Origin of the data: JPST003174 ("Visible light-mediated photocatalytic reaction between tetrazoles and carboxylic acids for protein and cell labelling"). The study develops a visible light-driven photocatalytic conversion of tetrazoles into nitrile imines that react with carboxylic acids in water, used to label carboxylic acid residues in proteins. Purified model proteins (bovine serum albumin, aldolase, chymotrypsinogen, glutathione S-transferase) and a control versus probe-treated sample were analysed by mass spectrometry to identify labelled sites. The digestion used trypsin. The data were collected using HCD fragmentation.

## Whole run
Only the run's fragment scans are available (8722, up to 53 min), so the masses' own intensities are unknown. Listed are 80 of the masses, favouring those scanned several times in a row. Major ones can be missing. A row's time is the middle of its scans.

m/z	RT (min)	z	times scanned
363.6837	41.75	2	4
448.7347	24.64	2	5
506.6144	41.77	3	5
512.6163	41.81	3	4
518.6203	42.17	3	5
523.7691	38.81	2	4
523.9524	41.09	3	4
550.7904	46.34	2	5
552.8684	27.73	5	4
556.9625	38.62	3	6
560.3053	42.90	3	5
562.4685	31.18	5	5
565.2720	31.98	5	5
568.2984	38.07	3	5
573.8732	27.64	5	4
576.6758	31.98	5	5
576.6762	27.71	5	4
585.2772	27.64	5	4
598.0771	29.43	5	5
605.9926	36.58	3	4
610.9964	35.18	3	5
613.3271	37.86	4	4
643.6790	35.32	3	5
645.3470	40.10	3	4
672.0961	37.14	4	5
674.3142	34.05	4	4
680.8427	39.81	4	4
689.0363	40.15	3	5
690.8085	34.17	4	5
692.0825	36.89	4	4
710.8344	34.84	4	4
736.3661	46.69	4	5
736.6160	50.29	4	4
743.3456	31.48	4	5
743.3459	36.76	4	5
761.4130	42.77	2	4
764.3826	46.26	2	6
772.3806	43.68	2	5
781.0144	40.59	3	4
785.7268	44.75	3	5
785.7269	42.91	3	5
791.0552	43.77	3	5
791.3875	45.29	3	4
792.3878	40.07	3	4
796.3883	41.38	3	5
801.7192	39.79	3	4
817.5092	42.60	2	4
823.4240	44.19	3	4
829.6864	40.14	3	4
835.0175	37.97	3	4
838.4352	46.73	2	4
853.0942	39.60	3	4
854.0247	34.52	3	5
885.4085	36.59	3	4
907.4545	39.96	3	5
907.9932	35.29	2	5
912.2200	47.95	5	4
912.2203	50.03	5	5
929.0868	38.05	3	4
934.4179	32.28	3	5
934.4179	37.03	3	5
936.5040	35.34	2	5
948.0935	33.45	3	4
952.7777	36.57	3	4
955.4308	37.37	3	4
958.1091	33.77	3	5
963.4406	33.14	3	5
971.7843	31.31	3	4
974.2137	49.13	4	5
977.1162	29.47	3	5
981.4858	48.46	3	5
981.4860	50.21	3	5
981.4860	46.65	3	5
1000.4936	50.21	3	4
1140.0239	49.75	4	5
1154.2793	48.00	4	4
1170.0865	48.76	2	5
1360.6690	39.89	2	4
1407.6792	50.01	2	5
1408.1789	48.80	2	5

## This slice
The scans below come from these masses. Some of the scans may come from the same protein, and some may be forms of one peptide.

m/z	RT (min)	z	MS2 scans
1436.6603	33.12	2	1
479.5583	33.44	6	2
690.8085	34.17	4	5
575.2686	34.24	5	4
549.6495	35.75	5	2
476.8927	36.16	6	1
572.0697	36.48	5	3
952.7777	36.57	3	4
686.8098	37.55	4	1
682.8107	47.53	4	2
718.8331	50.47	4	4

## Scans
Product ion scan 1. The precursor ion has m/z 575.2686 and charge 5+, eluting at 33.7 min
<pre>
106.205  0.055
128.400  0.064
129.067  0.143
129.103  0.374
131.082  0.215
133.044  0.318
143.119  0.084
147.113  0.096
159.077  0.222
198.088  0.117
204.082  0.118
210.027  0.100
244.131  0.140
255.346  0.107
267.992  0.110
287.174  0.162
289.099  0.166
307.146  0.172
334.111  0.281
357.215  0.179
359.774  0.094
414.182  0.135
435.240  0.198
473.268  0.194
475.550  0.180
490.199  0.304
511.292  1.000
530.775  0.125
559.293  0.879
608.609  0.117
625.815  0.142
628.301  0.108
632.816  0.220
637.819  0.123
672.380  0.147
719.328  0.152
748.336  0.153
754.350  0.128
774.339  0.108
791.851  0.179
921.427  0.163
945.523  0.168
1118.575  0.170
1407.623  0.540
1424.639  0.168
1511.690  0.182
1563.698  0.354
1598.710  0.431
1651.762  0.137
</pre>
Annotation: 129.10 is y1-H2O; 133.04 is imm(C(cam)); 147.11 is y1; 244.13 is int SGV; 289.10 is int C(cam)AG; 357.22 is b3; 435.24 is y3; 473.27 is y9++; 475.55 is y13+++; 530.78 is y10++; 559.29 is b5; 632.82 is y12++; 637.82 is b13++; 672.38 is b6; 921.43 is y18++; 945.52 is y9; 1407.62 is y13-NH3; 1424.64 is y13; 1511.69 is y14; 1598.71 is y15
Shortlist:
1. IKDAMIC(cam)AGASGVSSC(cam)M(ox)GDSGGPLVC(cam)KK - strong, 90%
Source protein: Chymotrypsinogen A (P00766, Bos taurus)

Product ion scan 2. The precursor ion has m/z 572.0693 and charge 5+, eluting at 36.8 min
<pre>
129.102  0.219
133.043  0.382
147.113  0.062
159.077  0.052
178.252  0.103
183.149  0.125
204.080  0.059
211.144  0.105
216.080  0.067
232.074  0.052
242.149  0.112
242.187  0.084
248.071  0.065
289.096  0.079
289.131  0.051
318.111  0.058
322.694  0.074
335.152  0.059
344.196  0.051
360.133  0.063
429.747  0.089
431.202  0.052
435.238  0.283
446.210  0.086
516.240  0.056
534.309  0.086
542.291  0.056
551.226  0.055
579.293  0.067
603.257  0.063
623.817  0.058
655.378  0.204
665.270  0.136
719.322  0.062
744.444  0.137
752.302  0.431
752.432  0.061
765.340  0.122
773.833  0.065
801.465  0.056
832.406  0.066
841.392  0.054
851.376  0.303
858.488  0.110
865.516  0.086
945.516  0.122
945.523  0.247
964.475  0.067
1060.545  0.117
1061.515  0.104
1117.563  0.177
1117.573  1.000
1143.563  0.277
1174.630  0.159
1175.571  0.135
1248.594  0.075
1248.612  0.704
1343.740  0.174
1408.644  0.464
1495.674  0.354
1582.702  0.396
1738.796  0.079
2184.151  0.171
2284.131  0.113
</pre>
Relative to scan 1, this peptide measures about 16.00 Da lighter. Recurring here: scan 1's y1, y3 and y9. Moved by the same mass: scan 1's y13 to 1408.64, y14 to 1495.67, y15 to 1582.70.
Annotation: 129.10 is y1-H2O; 133.04 is imm(C(cam)); 147.11 is y1; 242.19 is b2; 289.10 is int C(cam)AG; 318.11 is int DAM; 360.13 is int C(cam)AGA; 429.75 is y8++; 435.24 is y3; 446.21 is int KDAM; 534.31 is y4; 744.44 is y6; 801.47 is y7; 832.41 is b7; 841.39 is y16++; 858.49 is y8; 945.52 is y9; 1060.55 is y10; 1117.56 is y11; 1248.61 is y12; 1408.64 is y13; 1495.67 is y14; 1582.70 is y15; 1738.80 is y17
Shortlist:
1. IKDAMIC(cam)AGASGVSSC(cam)MGDSGGPLVC(cam)KK - very strong, 98%
Source protein: Chymotrypsinogen A (P00766, Bos taurus)

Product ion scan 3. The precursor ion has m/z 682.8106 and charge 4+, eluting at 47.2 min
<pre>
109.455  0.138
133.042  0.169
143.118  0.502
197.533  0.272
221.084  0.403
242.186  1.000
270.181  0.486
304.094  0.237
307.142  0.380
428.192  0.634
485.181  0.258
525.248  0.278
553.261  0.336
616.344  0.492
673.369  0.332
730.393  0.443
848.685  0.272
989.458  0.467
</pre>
Compared with scan 2, this peptide measures about 128.10 Da lighter. The peaks in common include that scan's b2. Shifted by that mass: scan 2's y3 to 307.14 (y2 here), y6 to 616.34 (y5 here), y7 to 673.37 (y6 here), y8 to 730.39 (y7 here), y11 to 989.46 (y10 here).
Annotation: 133.04 is imm(C(cam)); 242.19 is b2; 304.09 is int MGD; 307.14 is y2; 616.34 is y5; 673.37 is y6; 730.39 is y7; 989.46 is y10
Shortlist:
1. IKDAMIC(cam)AGASGVSSC(cam)MGDSGGPLVC(cam)K - weak, 60%
Source protein: Chymotrypsinogen A (P00766, Bos taurus), if the peptide is right

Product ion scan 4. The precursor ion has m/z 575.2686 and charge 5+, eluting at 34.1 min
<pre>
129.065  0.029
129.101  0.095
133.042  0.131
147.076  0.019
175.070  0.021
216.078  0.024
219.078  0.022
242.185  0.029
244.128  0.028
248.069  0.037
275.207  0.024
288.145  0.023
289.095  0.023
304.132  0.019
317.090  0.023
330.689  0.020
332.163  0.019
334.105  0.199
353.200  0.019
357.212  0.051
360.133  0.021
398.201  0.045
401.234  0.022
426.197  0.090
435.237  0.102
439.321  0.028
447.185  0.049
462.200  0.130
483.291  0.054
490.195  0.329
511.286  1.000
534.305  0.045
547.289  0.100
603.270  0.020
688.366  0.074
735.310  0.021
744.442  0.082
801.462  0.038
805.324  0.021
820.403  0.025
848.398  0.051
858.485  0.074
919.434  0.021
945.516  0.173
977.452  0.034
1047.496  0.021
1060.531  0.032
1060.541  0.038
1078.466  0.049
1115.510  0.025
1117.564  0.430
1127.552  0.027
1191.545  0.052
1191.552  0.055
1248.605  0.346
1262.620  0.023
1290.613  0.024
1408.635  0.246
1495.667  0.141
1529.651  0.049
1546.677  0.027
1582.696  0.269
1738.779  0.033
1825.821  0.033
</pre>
Same precursor as scan 1 and at about the same time. A modification may sit on another residue here, which would move the fragments between the two sites. The peaks in common include that scan's b3, y3 and y9.
Annotation: 129.07 is int AG; 129.10 is y1-H2O; 133.04 is imm(C(cam)); 147.08 is int SS-CO; 175.07 is int SS; 219.08 is int AM(ox); 242.19 is b2; 244.13 is int KD; 248.07 is int SC(cam); 275.21 is y2; 288.15 is b5++; 289.10 is int C(cam)AG; 332.16 is int AM(ox)I; 334.11 is int DAM(ox); 357.21 is b3; 360.13 is int C(cam)AGA; 401.23 is y7++; 435.24 is y3; 462.20 is int KDAM(ox); 511.29 is b5-CH4SO; 534.31 is y4; 688.37 is b6; 744.44 is y6; 801.46 is y7; 820.40 is a7; 848.40 is b7; 858.49 is y8; 919.43 is b8; 945.52 is y9; 1047.50 is b10; 1060.54 is y10; 1117.56 is y11; 1127.55 is b12-CH4SO; 1191.55 is b12; 1248.61 is y12; 1262.62 is a13; 1290.61 is b13; 1408.64 is y13; 1495.67 is y14; 1582.70 is y15; 1738.78 is y17; 1825.82 is y18
Shortlist:
1. IKDAM(ox)IC(cam)AGASGVSSC(cam)MGDSGGPLVC(cam)KK - very strong, 99%
Source protein: Chymotrypsinogen A (P00766, Bos taurus)

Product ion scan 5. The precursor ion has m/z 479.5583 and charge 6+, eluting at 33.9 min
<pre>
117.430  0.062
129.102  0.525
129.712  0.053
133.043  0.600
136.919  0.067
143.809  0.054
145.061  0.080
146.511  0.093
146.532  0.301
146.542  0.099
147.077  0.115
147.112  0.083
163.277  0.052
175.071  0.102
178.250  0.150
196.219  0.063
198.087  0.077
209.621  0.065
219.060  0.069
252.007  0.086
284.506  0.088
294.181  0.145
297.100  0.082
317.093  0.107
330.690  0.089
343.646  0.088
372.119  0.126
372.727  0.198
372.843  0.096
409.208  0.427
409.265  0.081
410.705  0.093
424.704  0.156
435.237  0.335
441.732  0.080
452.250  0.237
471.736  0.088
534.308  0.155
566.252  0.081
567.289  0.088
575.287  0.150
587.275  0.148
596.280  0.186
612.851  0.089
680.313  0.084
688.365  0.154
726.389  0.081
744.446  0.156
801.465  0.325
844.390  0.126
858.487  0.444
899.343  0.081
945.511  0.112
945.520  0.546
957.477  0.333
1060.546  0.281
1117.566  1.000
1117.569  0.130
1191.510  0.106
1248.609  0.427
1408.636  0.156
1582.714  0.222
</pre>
Same neutral mass as scan 1, at another charge and at about the same time. A modification may sit on another residue here, which would move the fragments between the two sites. Shared peaks include that scan's y1, y3 and y9.
Annotation: 129.10 is y1-H2O; 133.04 is imm(C(cam)); 145.06 is int SG; 147.08 is int SS-CO; 147.11 is y1; 175.07 is int SS; 372.73 is y6++; 424.70 is b7++; 435.24 is y3; 534.31 is y4; 575.29 is b5; 587.28 is b12-H2O++; 596.28 is b12++; 688.37 is b6; 744.45 is y6; 801.47 is y7; 858.49 is y8; 945.52 is y9; 1060.55 is y10; 1117.57 is y11; 1248.61 is y12; 1408.64 is y13; 1582.71 is y15
Shortlist:
1. IKDAM(ox)IC(cam)AGASGVSSC(cam)MGDSGGPLVC(cam)KK - very strong, 99%
Source protein: Chymotrypsinogen A (P00766, Bos taurus)

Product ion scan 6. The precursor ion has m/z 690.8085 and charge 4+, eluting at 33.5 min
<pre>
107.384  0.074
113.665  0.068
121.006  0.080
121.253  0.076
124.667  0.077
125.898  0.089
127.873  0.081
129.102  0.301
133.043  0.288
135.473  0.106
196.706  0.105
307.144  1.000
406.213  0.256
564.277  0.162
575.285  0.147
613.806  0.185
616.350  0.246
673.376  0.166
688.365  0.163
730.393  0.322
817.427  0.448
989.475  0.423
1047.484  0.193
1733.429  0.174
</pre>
Annotation: 129.10 is y1-H2O; 133.04 is imm(C(cam)); 307.14 is y2; 406.21 is y3; 575.29 is b5; 616.35 is y5; 673.38 is y6; 688.37 is b6; 730.39 is y7; 817.43 is y8; 989.48 is y10
Shortlist:
1. IKDAM(ox)IC(cam)AGASGVSSC(cam)M(ox)GDSGGPLVC(cam)K - strong, 90%
Source protein: Chymotrypsinogen A (P00766, Bos taurus)

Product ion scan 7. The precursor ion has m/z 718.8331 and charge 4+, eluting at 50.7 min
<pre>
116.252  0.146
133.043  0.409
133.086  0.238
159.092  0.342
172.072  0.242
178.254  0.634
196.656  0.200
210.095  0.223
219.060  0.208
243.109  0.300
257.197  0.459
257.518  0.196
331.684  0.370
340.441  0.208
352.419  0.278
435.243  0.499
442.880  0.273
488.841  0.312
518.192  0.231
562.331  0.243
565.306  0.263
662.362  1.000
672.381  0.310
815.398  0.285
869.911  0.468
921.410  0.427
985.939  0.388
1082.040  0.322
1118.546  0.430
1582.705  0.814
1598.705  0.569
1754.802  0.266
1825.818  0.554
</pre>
Same neutral mass as scan 1, at another charge, but 17 min later. Shared peaks include that scan's b6, y3 and y15.
Annotation: 133.04 is imm(C(cam)); 257.20 is y2-H2O; 435.24 is y3; 672.38 is b6; 1118.55 is b11; 1598.71 is y15; 1754.80 is y17
Shortlist:
1. IKDAMIC(cam)AGASGVSSC(cam)M(ox)GDSGGPLVC(cam)KK - weak, 60%
Source protein: Chymotrypsinogen A (P00766, Bos taurus), if the peptide is right

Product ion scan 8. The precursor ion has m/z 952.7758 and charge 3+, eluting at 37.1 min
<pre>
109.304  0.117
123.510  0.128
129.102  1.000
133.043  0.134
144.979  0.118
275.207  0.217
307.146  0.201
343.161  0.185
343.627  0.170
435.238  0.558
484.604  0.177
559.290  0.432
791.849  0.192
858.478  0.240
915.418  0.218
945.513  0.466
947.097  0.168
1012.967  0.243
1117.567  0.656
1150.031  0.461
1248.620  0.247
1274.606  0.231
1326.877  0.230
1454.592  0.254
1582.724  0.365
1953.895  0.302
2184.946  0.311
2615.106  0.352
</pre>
The same neutral mass as scan 2, in a different charge state and at about the same time. The peaks in common include scan 2's y3, y8, y9, y11, y12 and y15.
Annotation: 129.10 is y1-H2O; 133.04 is imm(C(cam)); 275.21 is y2; 435.24 is y3; 559.29 is b5; 791.85 is y15++; 858.48 is y8; 945.51 is y9; 947.10 is precursor-NH3+++; 1012.97 is y21++; 1117.57 is y11; 1248.62 is y12; 1274.61 is b13; 1582.72 is y15; 1953.90 is y20; 2184.95 is y22; 2615.11 is y26
Shortlist:
1. IKDAMIC(cam)AGASGVSSC(cam)MGDSGGPLVC(cam)KK - strong, 90%
Source protein: Chymotrypsinogen A (P00766, Bos taurus)

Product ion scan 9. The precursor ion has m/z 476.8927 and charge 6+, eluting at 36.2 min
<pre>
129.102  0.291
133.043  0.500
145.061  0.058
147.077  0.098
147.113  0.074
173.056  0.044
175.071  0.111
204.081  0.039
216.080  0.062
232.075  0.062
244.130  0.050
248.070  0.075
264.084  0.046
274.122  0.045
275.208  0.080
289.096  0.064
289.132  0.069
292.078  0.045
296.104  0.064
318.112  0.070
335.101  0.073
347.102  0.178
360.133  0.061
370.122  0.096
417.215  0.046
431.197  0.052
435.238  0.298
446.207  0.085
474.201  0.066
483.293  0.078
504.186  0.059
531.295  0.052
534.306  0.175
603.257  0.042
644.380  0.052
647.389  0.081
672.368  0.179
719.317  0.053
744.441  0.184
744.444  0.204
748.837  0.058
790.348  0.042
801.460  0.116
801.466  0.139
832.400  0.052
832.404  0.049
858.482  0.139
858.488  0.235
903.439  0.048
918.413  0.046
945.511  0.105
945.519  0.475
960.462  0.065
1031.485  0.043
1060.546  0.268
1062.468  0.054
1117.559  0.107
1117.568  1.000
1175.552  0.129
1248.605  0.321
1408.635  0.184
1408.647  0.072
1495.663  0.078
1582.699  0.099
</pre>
Same neutral mass as scan 2, in a different charge state. Shared peaks include scan 2's y8, y9, y10, y11, y12, y13, y14 and y15.
Annotation: 129.10 is y1-H2O; 133.04 is imm(C(cam)); 145.06 is int SG; 147.08 is int SS-CO; 147.11 is y1; 173.06 is int GD; 175.07 is int SS; 204.08 is int C(cam)A-CO; 232.08 is int C(cam)A; 244.13 is int KD; 248.07 is int SC(cam); 264.08 is int C(cam)M-CO; 274.12 is int IC(cam); 275.21 is y2; 289.10 is int C(cam)AG; 289.13 is int C(cam)K; 292.08 is int C(cam)M; 318.11 is int DAM; 335.10 is int SSC(cam); 360.13 is int C(cam)AGA; 431.20 is int DAMI; 435.24 is y3; 446.21 is int KDAM; 534.31 is y4; 644.38 is a6; 647.39 is y5; 672.37 is b6; 744.44 is y6; 801.47 is y7; 832.40 is b7; 858.49 is y8; 903.44 is b8; 945.52 is y9; 960.46 is b9; 1031.49 is b10; 1060.55 is y10; 1117.57 is y11; 1175.55 is b12; 1248.61 is y12; 1408.64 is y13; 1495.66 is y14; 1582.70 is y15
Shortlist:
1. IKDAMIC(cam)AGASGVSSC(cam)MGDSGGPLVC(cam)KK - very strong, 99%
Source protein: Chymotrypsinogen A (P00766, Bos taurus)

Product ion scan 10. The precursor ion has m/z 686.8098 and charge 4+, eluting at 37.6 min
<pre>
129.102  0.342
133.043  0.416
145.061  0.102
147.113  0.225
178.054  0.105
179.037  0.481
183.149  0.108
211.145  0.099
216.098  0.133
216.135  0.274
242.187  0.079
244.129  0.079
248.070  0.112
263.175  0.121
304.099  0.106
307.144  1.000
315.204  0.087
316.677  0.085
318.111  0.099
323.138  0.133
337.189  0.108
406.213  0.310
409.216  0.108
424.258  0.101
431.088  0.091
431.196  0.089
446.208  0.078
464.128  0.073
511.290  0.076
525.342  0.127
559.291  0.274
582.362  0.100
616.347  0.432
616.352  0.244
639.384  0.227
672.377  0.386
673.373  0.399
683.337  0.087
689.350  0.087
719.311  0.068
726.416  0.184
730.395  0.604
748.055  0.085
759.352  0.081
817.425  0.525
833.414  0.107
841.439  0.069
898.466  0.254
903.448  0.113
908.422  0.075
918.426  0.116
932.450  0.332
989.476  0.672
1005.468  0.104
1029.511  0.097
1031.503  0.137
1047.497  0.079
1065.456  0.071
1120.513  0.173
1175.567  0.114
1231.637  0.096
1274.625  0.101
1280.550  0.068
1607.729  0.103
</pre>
Relative to scan 6, the neutral mass is about 15.99 Da lighter. The peaks in common include scan 6's y2, y3, y5, y6, y7, y8 and y10. Moved by the same mass: scan 6's b5 to 559.29, b6 to 672.38.
Annotation: 129.10 is y1-H2O; 133.04 is imm(C(cam)); 145.06 is int SG; 147.11 is y1; 183.15 is int PL-CO; 211.15 is int PL; 216.10 is int GAS; 216.14 is int KD-CO; 242.19 is b2; 244.13 is int KD; 248.07 is int SC(cam); 307.14 is y2; 318.11 is int DAM; 337.19 is y6++; 406.21 is y3; 409.22 is y8++; 431.20 is int DAMI; 446.21 is int KDAM; 559.29 is b5; 616.35 is y5; 672.38 is b6; 673.37 is y6; 730.40 is y7; 817.43 is y8; 903.45 is b8; 932.45 is y9; 989.48 is y10; 1031.50 is b10; 1175.57 is b12; 1274.63 is b13
Shortlist:
1. IKDAMIC(cam)AGASGVSSC(cam)M(ox)GDSGGPLVC(cam)K - very strong, 99%
Source protein: Chymotrypsinogen A (P00766, Bos taurus)

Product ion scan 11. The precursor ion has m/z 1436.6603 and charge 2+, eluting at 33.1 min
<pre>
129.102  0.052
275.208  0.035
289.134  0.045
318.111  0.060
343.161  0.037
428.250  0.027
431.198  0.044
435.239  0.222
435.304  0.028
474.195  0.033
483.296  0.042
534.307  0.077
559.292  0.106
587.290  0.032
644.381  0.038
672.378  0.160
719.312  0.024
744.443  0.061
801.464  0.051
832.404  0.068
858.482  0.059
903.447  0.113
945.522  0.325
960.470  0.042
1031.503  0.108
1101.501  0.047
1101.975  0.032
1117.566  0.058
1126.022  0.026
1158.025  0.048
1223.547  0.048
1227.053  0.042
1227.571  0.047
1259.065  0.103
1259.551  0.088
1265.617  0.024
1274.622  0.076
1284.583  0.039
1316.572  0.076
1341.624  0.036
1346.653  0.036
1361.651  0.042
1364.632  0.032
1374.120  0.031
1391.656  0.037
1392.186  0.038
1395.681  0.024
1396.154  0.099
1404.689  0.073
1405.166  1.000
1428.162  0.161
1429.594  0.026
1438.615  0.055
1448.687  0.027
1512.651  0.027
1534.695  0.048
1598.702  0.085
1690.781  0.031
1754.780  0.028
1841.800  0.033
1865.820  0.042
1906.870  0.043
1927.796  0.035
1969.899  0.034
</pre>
Same neutral mass as scan 5, in a different charge state. A modification may sit on another residue here, which would move the fragments between the two sites. Shared peaks include scan 5's y3, y4, y6, y7, y8, y9 and y11.
Annotation: 129.10 is y1-H2O; 275.21 is y2; 289.13 is int C(cam)K; 318.11 is int DAM; 428.25 is b4; 431.20 is int DAMI; 435.24 is y3; 534.31 is y4; 559.29 is b5; 644.38 is a6; 672.38 is b6; 744.44 is y6; 801.46 is y7; 832.40 is b7; 858.48 is y8; 903.45 is b8; 945.52 is y9; 960.47 is b9; 1031.50 is b10; 1101.50 is b11-NH3; 1117.57 is y11; 1274.62 is b13; 1361.65 is b14; 1428.16 is precursor-NH3++; 1448.69 is b15; 1534.70 is y15-CH4SO; 1598.70 is y15; 1690.78 is y17-CH4SO; 1754.78 is y17; 1841.80 is y18; 1927.80 is b19; 1969.90 is y20
Shortlist:
1. IKDAMIC(cam)AGASGVSSC(cam)M(ox)GDSGGPLVC(cam)KK - very strong, 99%
Source protein: Chymotrypsinogen A (P00766, Bos taurus)

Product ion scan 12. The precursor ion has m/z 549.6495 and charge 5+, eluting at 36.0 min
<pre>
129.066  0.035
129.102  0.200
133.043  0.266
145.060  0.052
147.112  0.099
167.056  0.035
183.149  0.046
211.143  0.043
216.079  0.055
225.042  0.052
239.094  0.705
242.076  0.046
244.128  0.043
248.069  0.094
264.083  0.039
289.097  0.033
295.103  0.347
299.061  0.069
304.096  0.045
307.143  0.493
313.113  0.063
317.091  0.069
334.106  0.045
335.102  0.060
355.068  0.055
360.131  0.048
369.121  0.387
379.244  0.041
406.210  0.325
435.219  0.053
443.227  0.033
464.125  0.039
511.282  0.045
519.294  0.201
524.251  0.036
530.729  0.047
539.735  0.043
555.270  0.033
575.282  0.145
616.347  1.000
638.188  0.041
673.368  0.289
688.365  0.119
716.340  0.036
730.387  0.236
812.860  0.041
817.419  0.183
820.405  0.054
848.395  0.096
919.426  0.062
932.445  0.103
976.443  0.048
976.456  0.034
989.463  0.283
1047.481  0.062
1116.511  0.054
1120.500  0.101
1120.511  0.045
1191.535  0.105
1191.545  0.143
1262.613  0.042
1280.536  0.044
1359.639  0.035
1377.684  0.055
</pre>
The same neutral mass as scan 10, in a different charge state, but 2 min earlier. A modification may sit on another residue here, which would move the fragments between the two sites. Recurring here: that scan's y2, y3, y5, y6, y7, y8, y9 and y10.
Annotation: 129.07 is int AG; 129.10 is y1-H2O; 133.04 is imm(C(cam)); 145.06 is int SG; 147.11 is y1; 183.15 is int PL-CO; 211.14 is int PL; 244.13 is int KD; 248.07 is int SC(cam); 289.10 is int C(cam)AG; 304.10 is int MGD; 307.14 is y2; 317.09 is int SSC(cam)-H2O; 334.11 is int DAM(ox); 335.10 is int SSC(cam); 360.13 is int C(cam)AGA; 406.21 is y3; 464.13 is int C(cam)MGD; 511.28 is b5-CH4SO; 519.29 is y4; 524.25 is b10++; 575.28 is b5; 616.35 is y5; 673.37 is y6; 688.37 is b6; 730.39 is y7; 812.86 is b16++; 817.42 is y8; 820.41 is a7; 848.40 is b7; 919.43 is b8; 932.45 is y9; 976.46 is b9; 989.46 is y10; 1047.48 is b10; 1116.51 is b11-H2O; 1120.51 is y11; 1191.55 is b12; 1280.54 is y12; 1359.64 is b14-H2O
Shortlist:
1. IKDAM(ox)IC(cam)AGASGVSSC(cam)MGDSGGPLVC(cam)K - very strong, 99%
Source protein: Chymotrypsinogen A (P00766, Bos taurus)

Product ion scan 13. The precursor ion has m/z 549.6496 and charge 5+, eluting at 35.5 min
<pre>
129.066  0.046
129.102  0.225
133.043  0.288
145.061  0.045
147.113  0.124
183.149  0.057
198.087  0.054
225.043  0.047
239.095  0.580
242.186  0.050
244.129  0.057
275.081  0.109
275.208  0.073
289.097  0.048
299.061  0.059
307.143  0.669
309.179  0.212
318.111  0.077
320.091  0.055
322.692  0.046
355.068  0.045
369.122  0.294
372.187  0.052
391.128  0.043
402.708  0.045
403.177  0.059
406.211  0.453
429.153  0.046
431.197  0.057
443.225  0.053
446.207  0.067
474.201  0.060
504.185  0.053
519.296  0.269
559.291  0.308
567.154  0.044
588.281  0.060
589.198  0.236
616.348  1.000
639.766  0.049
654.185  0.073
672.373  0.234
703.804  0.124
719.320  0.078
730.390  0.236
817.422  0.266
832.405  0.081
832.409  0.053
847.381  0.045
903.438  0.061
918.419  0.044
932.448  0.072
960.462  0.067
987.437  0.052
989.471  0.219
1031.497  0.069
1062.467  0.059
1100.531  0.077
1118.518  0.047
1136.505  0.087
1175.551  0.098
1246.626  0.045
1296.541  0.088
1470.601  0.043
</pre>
Same precursor as scan 12 and at about the same time. A modification may sit on another residue here, which would move the fragments between the two sites. Shared peaks include scan 12's y2, y3, y4, y5, y7, y8, y9 and y10.
Annotation: 129.07 is int AG; 129.10 is y1-H2O; 133.04 is imm(C(cam)); 145.06 is int SG; 147.11 is y1; 242.19 is b2; 244.13 is int KD; 289.10 is int C(cam)AG; 307.14 is y2; 318.11 is int DAM; 320.09 is int M(ox)GD; 406.21 is y3; 431.20 is int DAMI; 446.21 is int KDAM; 519.30 is y4; 559.29 is b5; 588.28 is b12++; 616.35 is y5; 639.77 is y12-H2O++; 672.37 is b6; 730.39 is y7; 817.42 is y8; 832.41 is b7; 903.44 is b8; 932.45 is y9; 960.46 is b9; 989.47 is y10; 1031.50 is b10; 1100.53 is b11-H2O; 1136.51 is y11; 1175.55 is b12; 1296.54 is y12; 1470.60 is y14
Shortlist:
1. IKDAMIC(cam)AGASGVSSC(cam)M(ox)GDSGGPLVC(cam)K - very strong, 99%
Source protein: Chymotrypsinogen A (P00766, Bos taurus)

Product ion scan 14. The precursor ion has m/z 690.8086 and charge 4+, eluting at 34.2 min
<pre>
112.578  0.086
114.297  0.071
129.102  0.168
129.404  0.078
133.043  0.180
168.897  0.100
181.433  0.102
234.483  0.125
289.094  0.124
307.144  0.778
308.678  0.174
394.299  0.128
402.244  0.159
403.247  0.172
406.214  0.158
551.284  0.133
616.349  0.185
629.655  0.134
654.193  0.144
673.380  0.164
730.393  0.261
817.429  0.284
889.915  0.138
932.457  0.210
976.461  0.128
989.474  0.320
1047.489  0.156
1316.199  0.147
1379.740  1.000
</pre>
Same precursor as scan 6. Recurring here: that scan's y2, y3, y5, y6, y7, y8 and y10.
Annotation: 129.10 is y1-H2O; 133.04 is imm(C(cam)); 307.14 is y2; 308.68 is y5++; 406.21 is y3; 616.35 is y5; 673.38 is y6; 730.39 is y7; 817.43 is y8; 932.46 is y9; 976.46 is b9; 989.47 is y10; 1047.49 is b10
Shortlist:
1. IKDAM(ox)IC(cam)AGASGVSSC(cam)M(ox)GDSGGPLVC(cam)K - strong, 90%
Source protein: Chymotrypsinogen A (P00766, Bos taurus)

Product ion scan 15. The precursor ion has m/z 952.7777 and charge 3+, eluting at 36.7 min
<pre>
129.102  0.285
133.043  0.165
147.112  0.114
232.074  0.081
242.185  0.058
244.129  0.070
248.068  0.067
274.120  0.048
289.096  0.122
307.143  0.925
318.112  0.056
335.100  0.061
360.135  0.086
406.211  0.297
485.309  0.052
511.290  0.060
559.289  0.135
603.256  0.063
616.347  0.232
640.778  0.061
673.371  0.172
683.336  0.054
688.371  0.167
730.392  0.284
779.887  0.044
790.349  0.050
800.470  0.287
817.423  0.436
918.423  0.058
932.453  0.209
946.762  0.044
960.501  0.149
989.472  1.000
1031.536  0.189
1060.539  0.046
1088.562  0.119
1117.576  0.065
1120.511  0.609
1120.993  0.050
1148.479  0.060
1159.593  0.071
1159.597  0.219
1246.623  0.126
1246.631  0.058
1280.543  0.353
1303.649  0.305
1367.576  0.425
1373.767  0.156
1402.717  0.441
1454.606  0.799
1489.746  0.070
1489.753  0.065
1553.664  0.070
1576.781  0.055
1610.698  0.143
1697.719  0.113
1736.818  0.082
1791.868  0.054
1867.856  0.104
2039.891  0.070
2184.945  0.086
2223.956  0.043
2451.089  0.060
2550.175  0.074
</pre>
The same neutral mass as scan 2, in a different charge state and at about the same time. Shared peaks include that scan's b2, y1 and y10.
Annotation: 129.10 is y1-H2O; 133.04 is imm(C(cam)); 147.11 is y1; 242.19 is b2; 559.29 is b5; 1060.54 is y10; 2184.95 is y22
Shortlist:
1. IKDAMIC(cam)AGASGVSSC(cam)MGDSGGPLVC(cam)KK - weak, 60%
Source protein: Chymotrypsinogen A (P00766, Bos taurus), if the peptide is right

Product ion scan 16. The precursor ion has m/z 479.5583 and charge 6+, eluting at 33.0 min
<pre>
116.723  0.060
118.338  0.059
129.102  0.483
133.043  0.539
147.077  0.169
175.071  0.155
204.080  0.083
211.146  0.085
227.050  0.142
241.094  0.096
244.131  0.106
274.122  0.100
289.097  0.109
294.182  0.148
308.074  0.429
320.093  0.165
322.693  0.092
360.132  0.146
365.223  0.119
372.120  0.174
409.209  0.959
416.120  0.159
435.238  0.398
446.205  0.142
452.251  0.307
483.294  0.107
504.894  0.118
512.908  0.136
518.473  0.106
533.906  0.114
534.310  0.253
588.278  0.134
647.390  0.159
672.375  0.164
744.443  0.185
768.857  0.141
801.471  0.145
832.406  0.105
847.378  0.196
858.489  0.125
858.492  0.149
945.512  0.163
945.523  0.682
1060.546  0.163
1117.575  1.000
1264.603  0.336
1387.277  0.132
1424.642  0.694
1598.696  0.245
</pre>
Same precursor as scan 5. A modification may sit on another residue here, which would move the fragments between the two sites. Recurring here: scan 5's y3, y4, y6, y7, y8, y9, y10 and y11.
Annotation: 129.10 is y1-H2O; 133.04 is imm(C(cam)); 147.08 is int SS-CO; 175.07 is int SS; 211.15 is int PL; 244.13 is int KD; 274.12 is int IC(cam); 289.10 is int C(cam)AG; 308.07 is int C(cam)M(ox); 320.09 is int M(ox)GD; 360.13 is int C(cam)AGA; 435.24 is y3; 446.21 is int KDAM; 534.31 is y4; 588.28 is b12++; 647.39 is y5; 672.38 is b6; 744.44 is y6; 801.47 is y7; 832.41 is b7; 858.49 is y8; 945.52 is y9; 1060.55 is y10; 1117.58 is y11; 1264.60 is y12; 1424.64 is y13; 1598.70 is y15
Shortlist:
1. IKDAMIC(cam)AGASGVSSC(cam)M(ox)GDSGGPLVC(cam)KK - very strong, 99%
Source protein: Chymotrypsinogen A (P00766, Bos taurus)

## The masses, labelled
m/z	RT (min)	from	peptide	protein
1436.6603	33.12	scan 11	IKDAMIC(cam)AGASGVSSC(cam)M(ox)GDSGGPLVC(cam)KK	Chymotrypsinogen A (P00766)
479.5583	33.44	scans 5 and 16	IKDAM(ox)IC(cam)AGASGVSSC(cam)MGDSGGPLVC(cam)KK	Chymotrypsinogen A (P00766)
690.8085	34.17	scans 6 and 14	IKDAM(ox)IC(cam)AGASGVSSC(cam)M(ox)GDSGGPLVC(cam)K	Chymotrypsinogen A (P00766)
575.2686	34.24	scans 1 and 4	IKDAM(ox)IC(cam)AGASGVSSC(cam)MGDSGGPLVC(cam)KK	Chymotrypsinogen A (P00766)
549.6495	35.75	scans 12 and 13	IKDAMIC(cam)AGASGVSSC(cam)M(ox)GDSGGPLVC(cam)K	Chymotrypsinogen A (P00766)
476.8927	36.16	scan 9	IKDAMIC(cam)AGASGVSSC(cam)MGDSGGPLVC(cam)KK	Chymotrypsinogen A (P00766)
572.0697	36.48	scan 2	IKDAMIC(cam)AGASGVSSC(cam)MGDSGGPLVC(cam)KK	Chymotrypsinogen A (P00766)
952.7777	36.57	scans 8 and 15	IKDAMIC(cam)AGASGVSSC(cam)MGDSGGPLVC(cam)KK	Chymotrypsinogen A (P00766)
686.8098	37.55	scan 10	IKDAMIC(cam)AGASGVSSC(cam)M(ox)GDSGGPLVC(cam)K	Chymotrypsinogen A (P00766)
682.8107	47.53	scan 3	IKDAMIC(cam)AGASGVSSC(cam)MGDSGGPLVC(cam)K (uncertain)	Chymotrypsinogen A (P00766), if the peptide is right
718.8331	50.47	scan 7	IKDAMIC(cam)AGASGVSSC(cam)M(ox)GDSGGPLVC(cam)KK (uncertain)	Chymotrypsinogen A (P00766), if the peptide is right

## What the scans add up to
- Scans 1, 2, 4, 5, 6, 8, 9, 10, 11, 12, 13, 14 and 16: 2 peptides of Chymotrypsinogen A (P00766, Bos taurus). These scans cover residues 176-203 of its 245 residues. Scans 3, 7 and 15 may belong here too.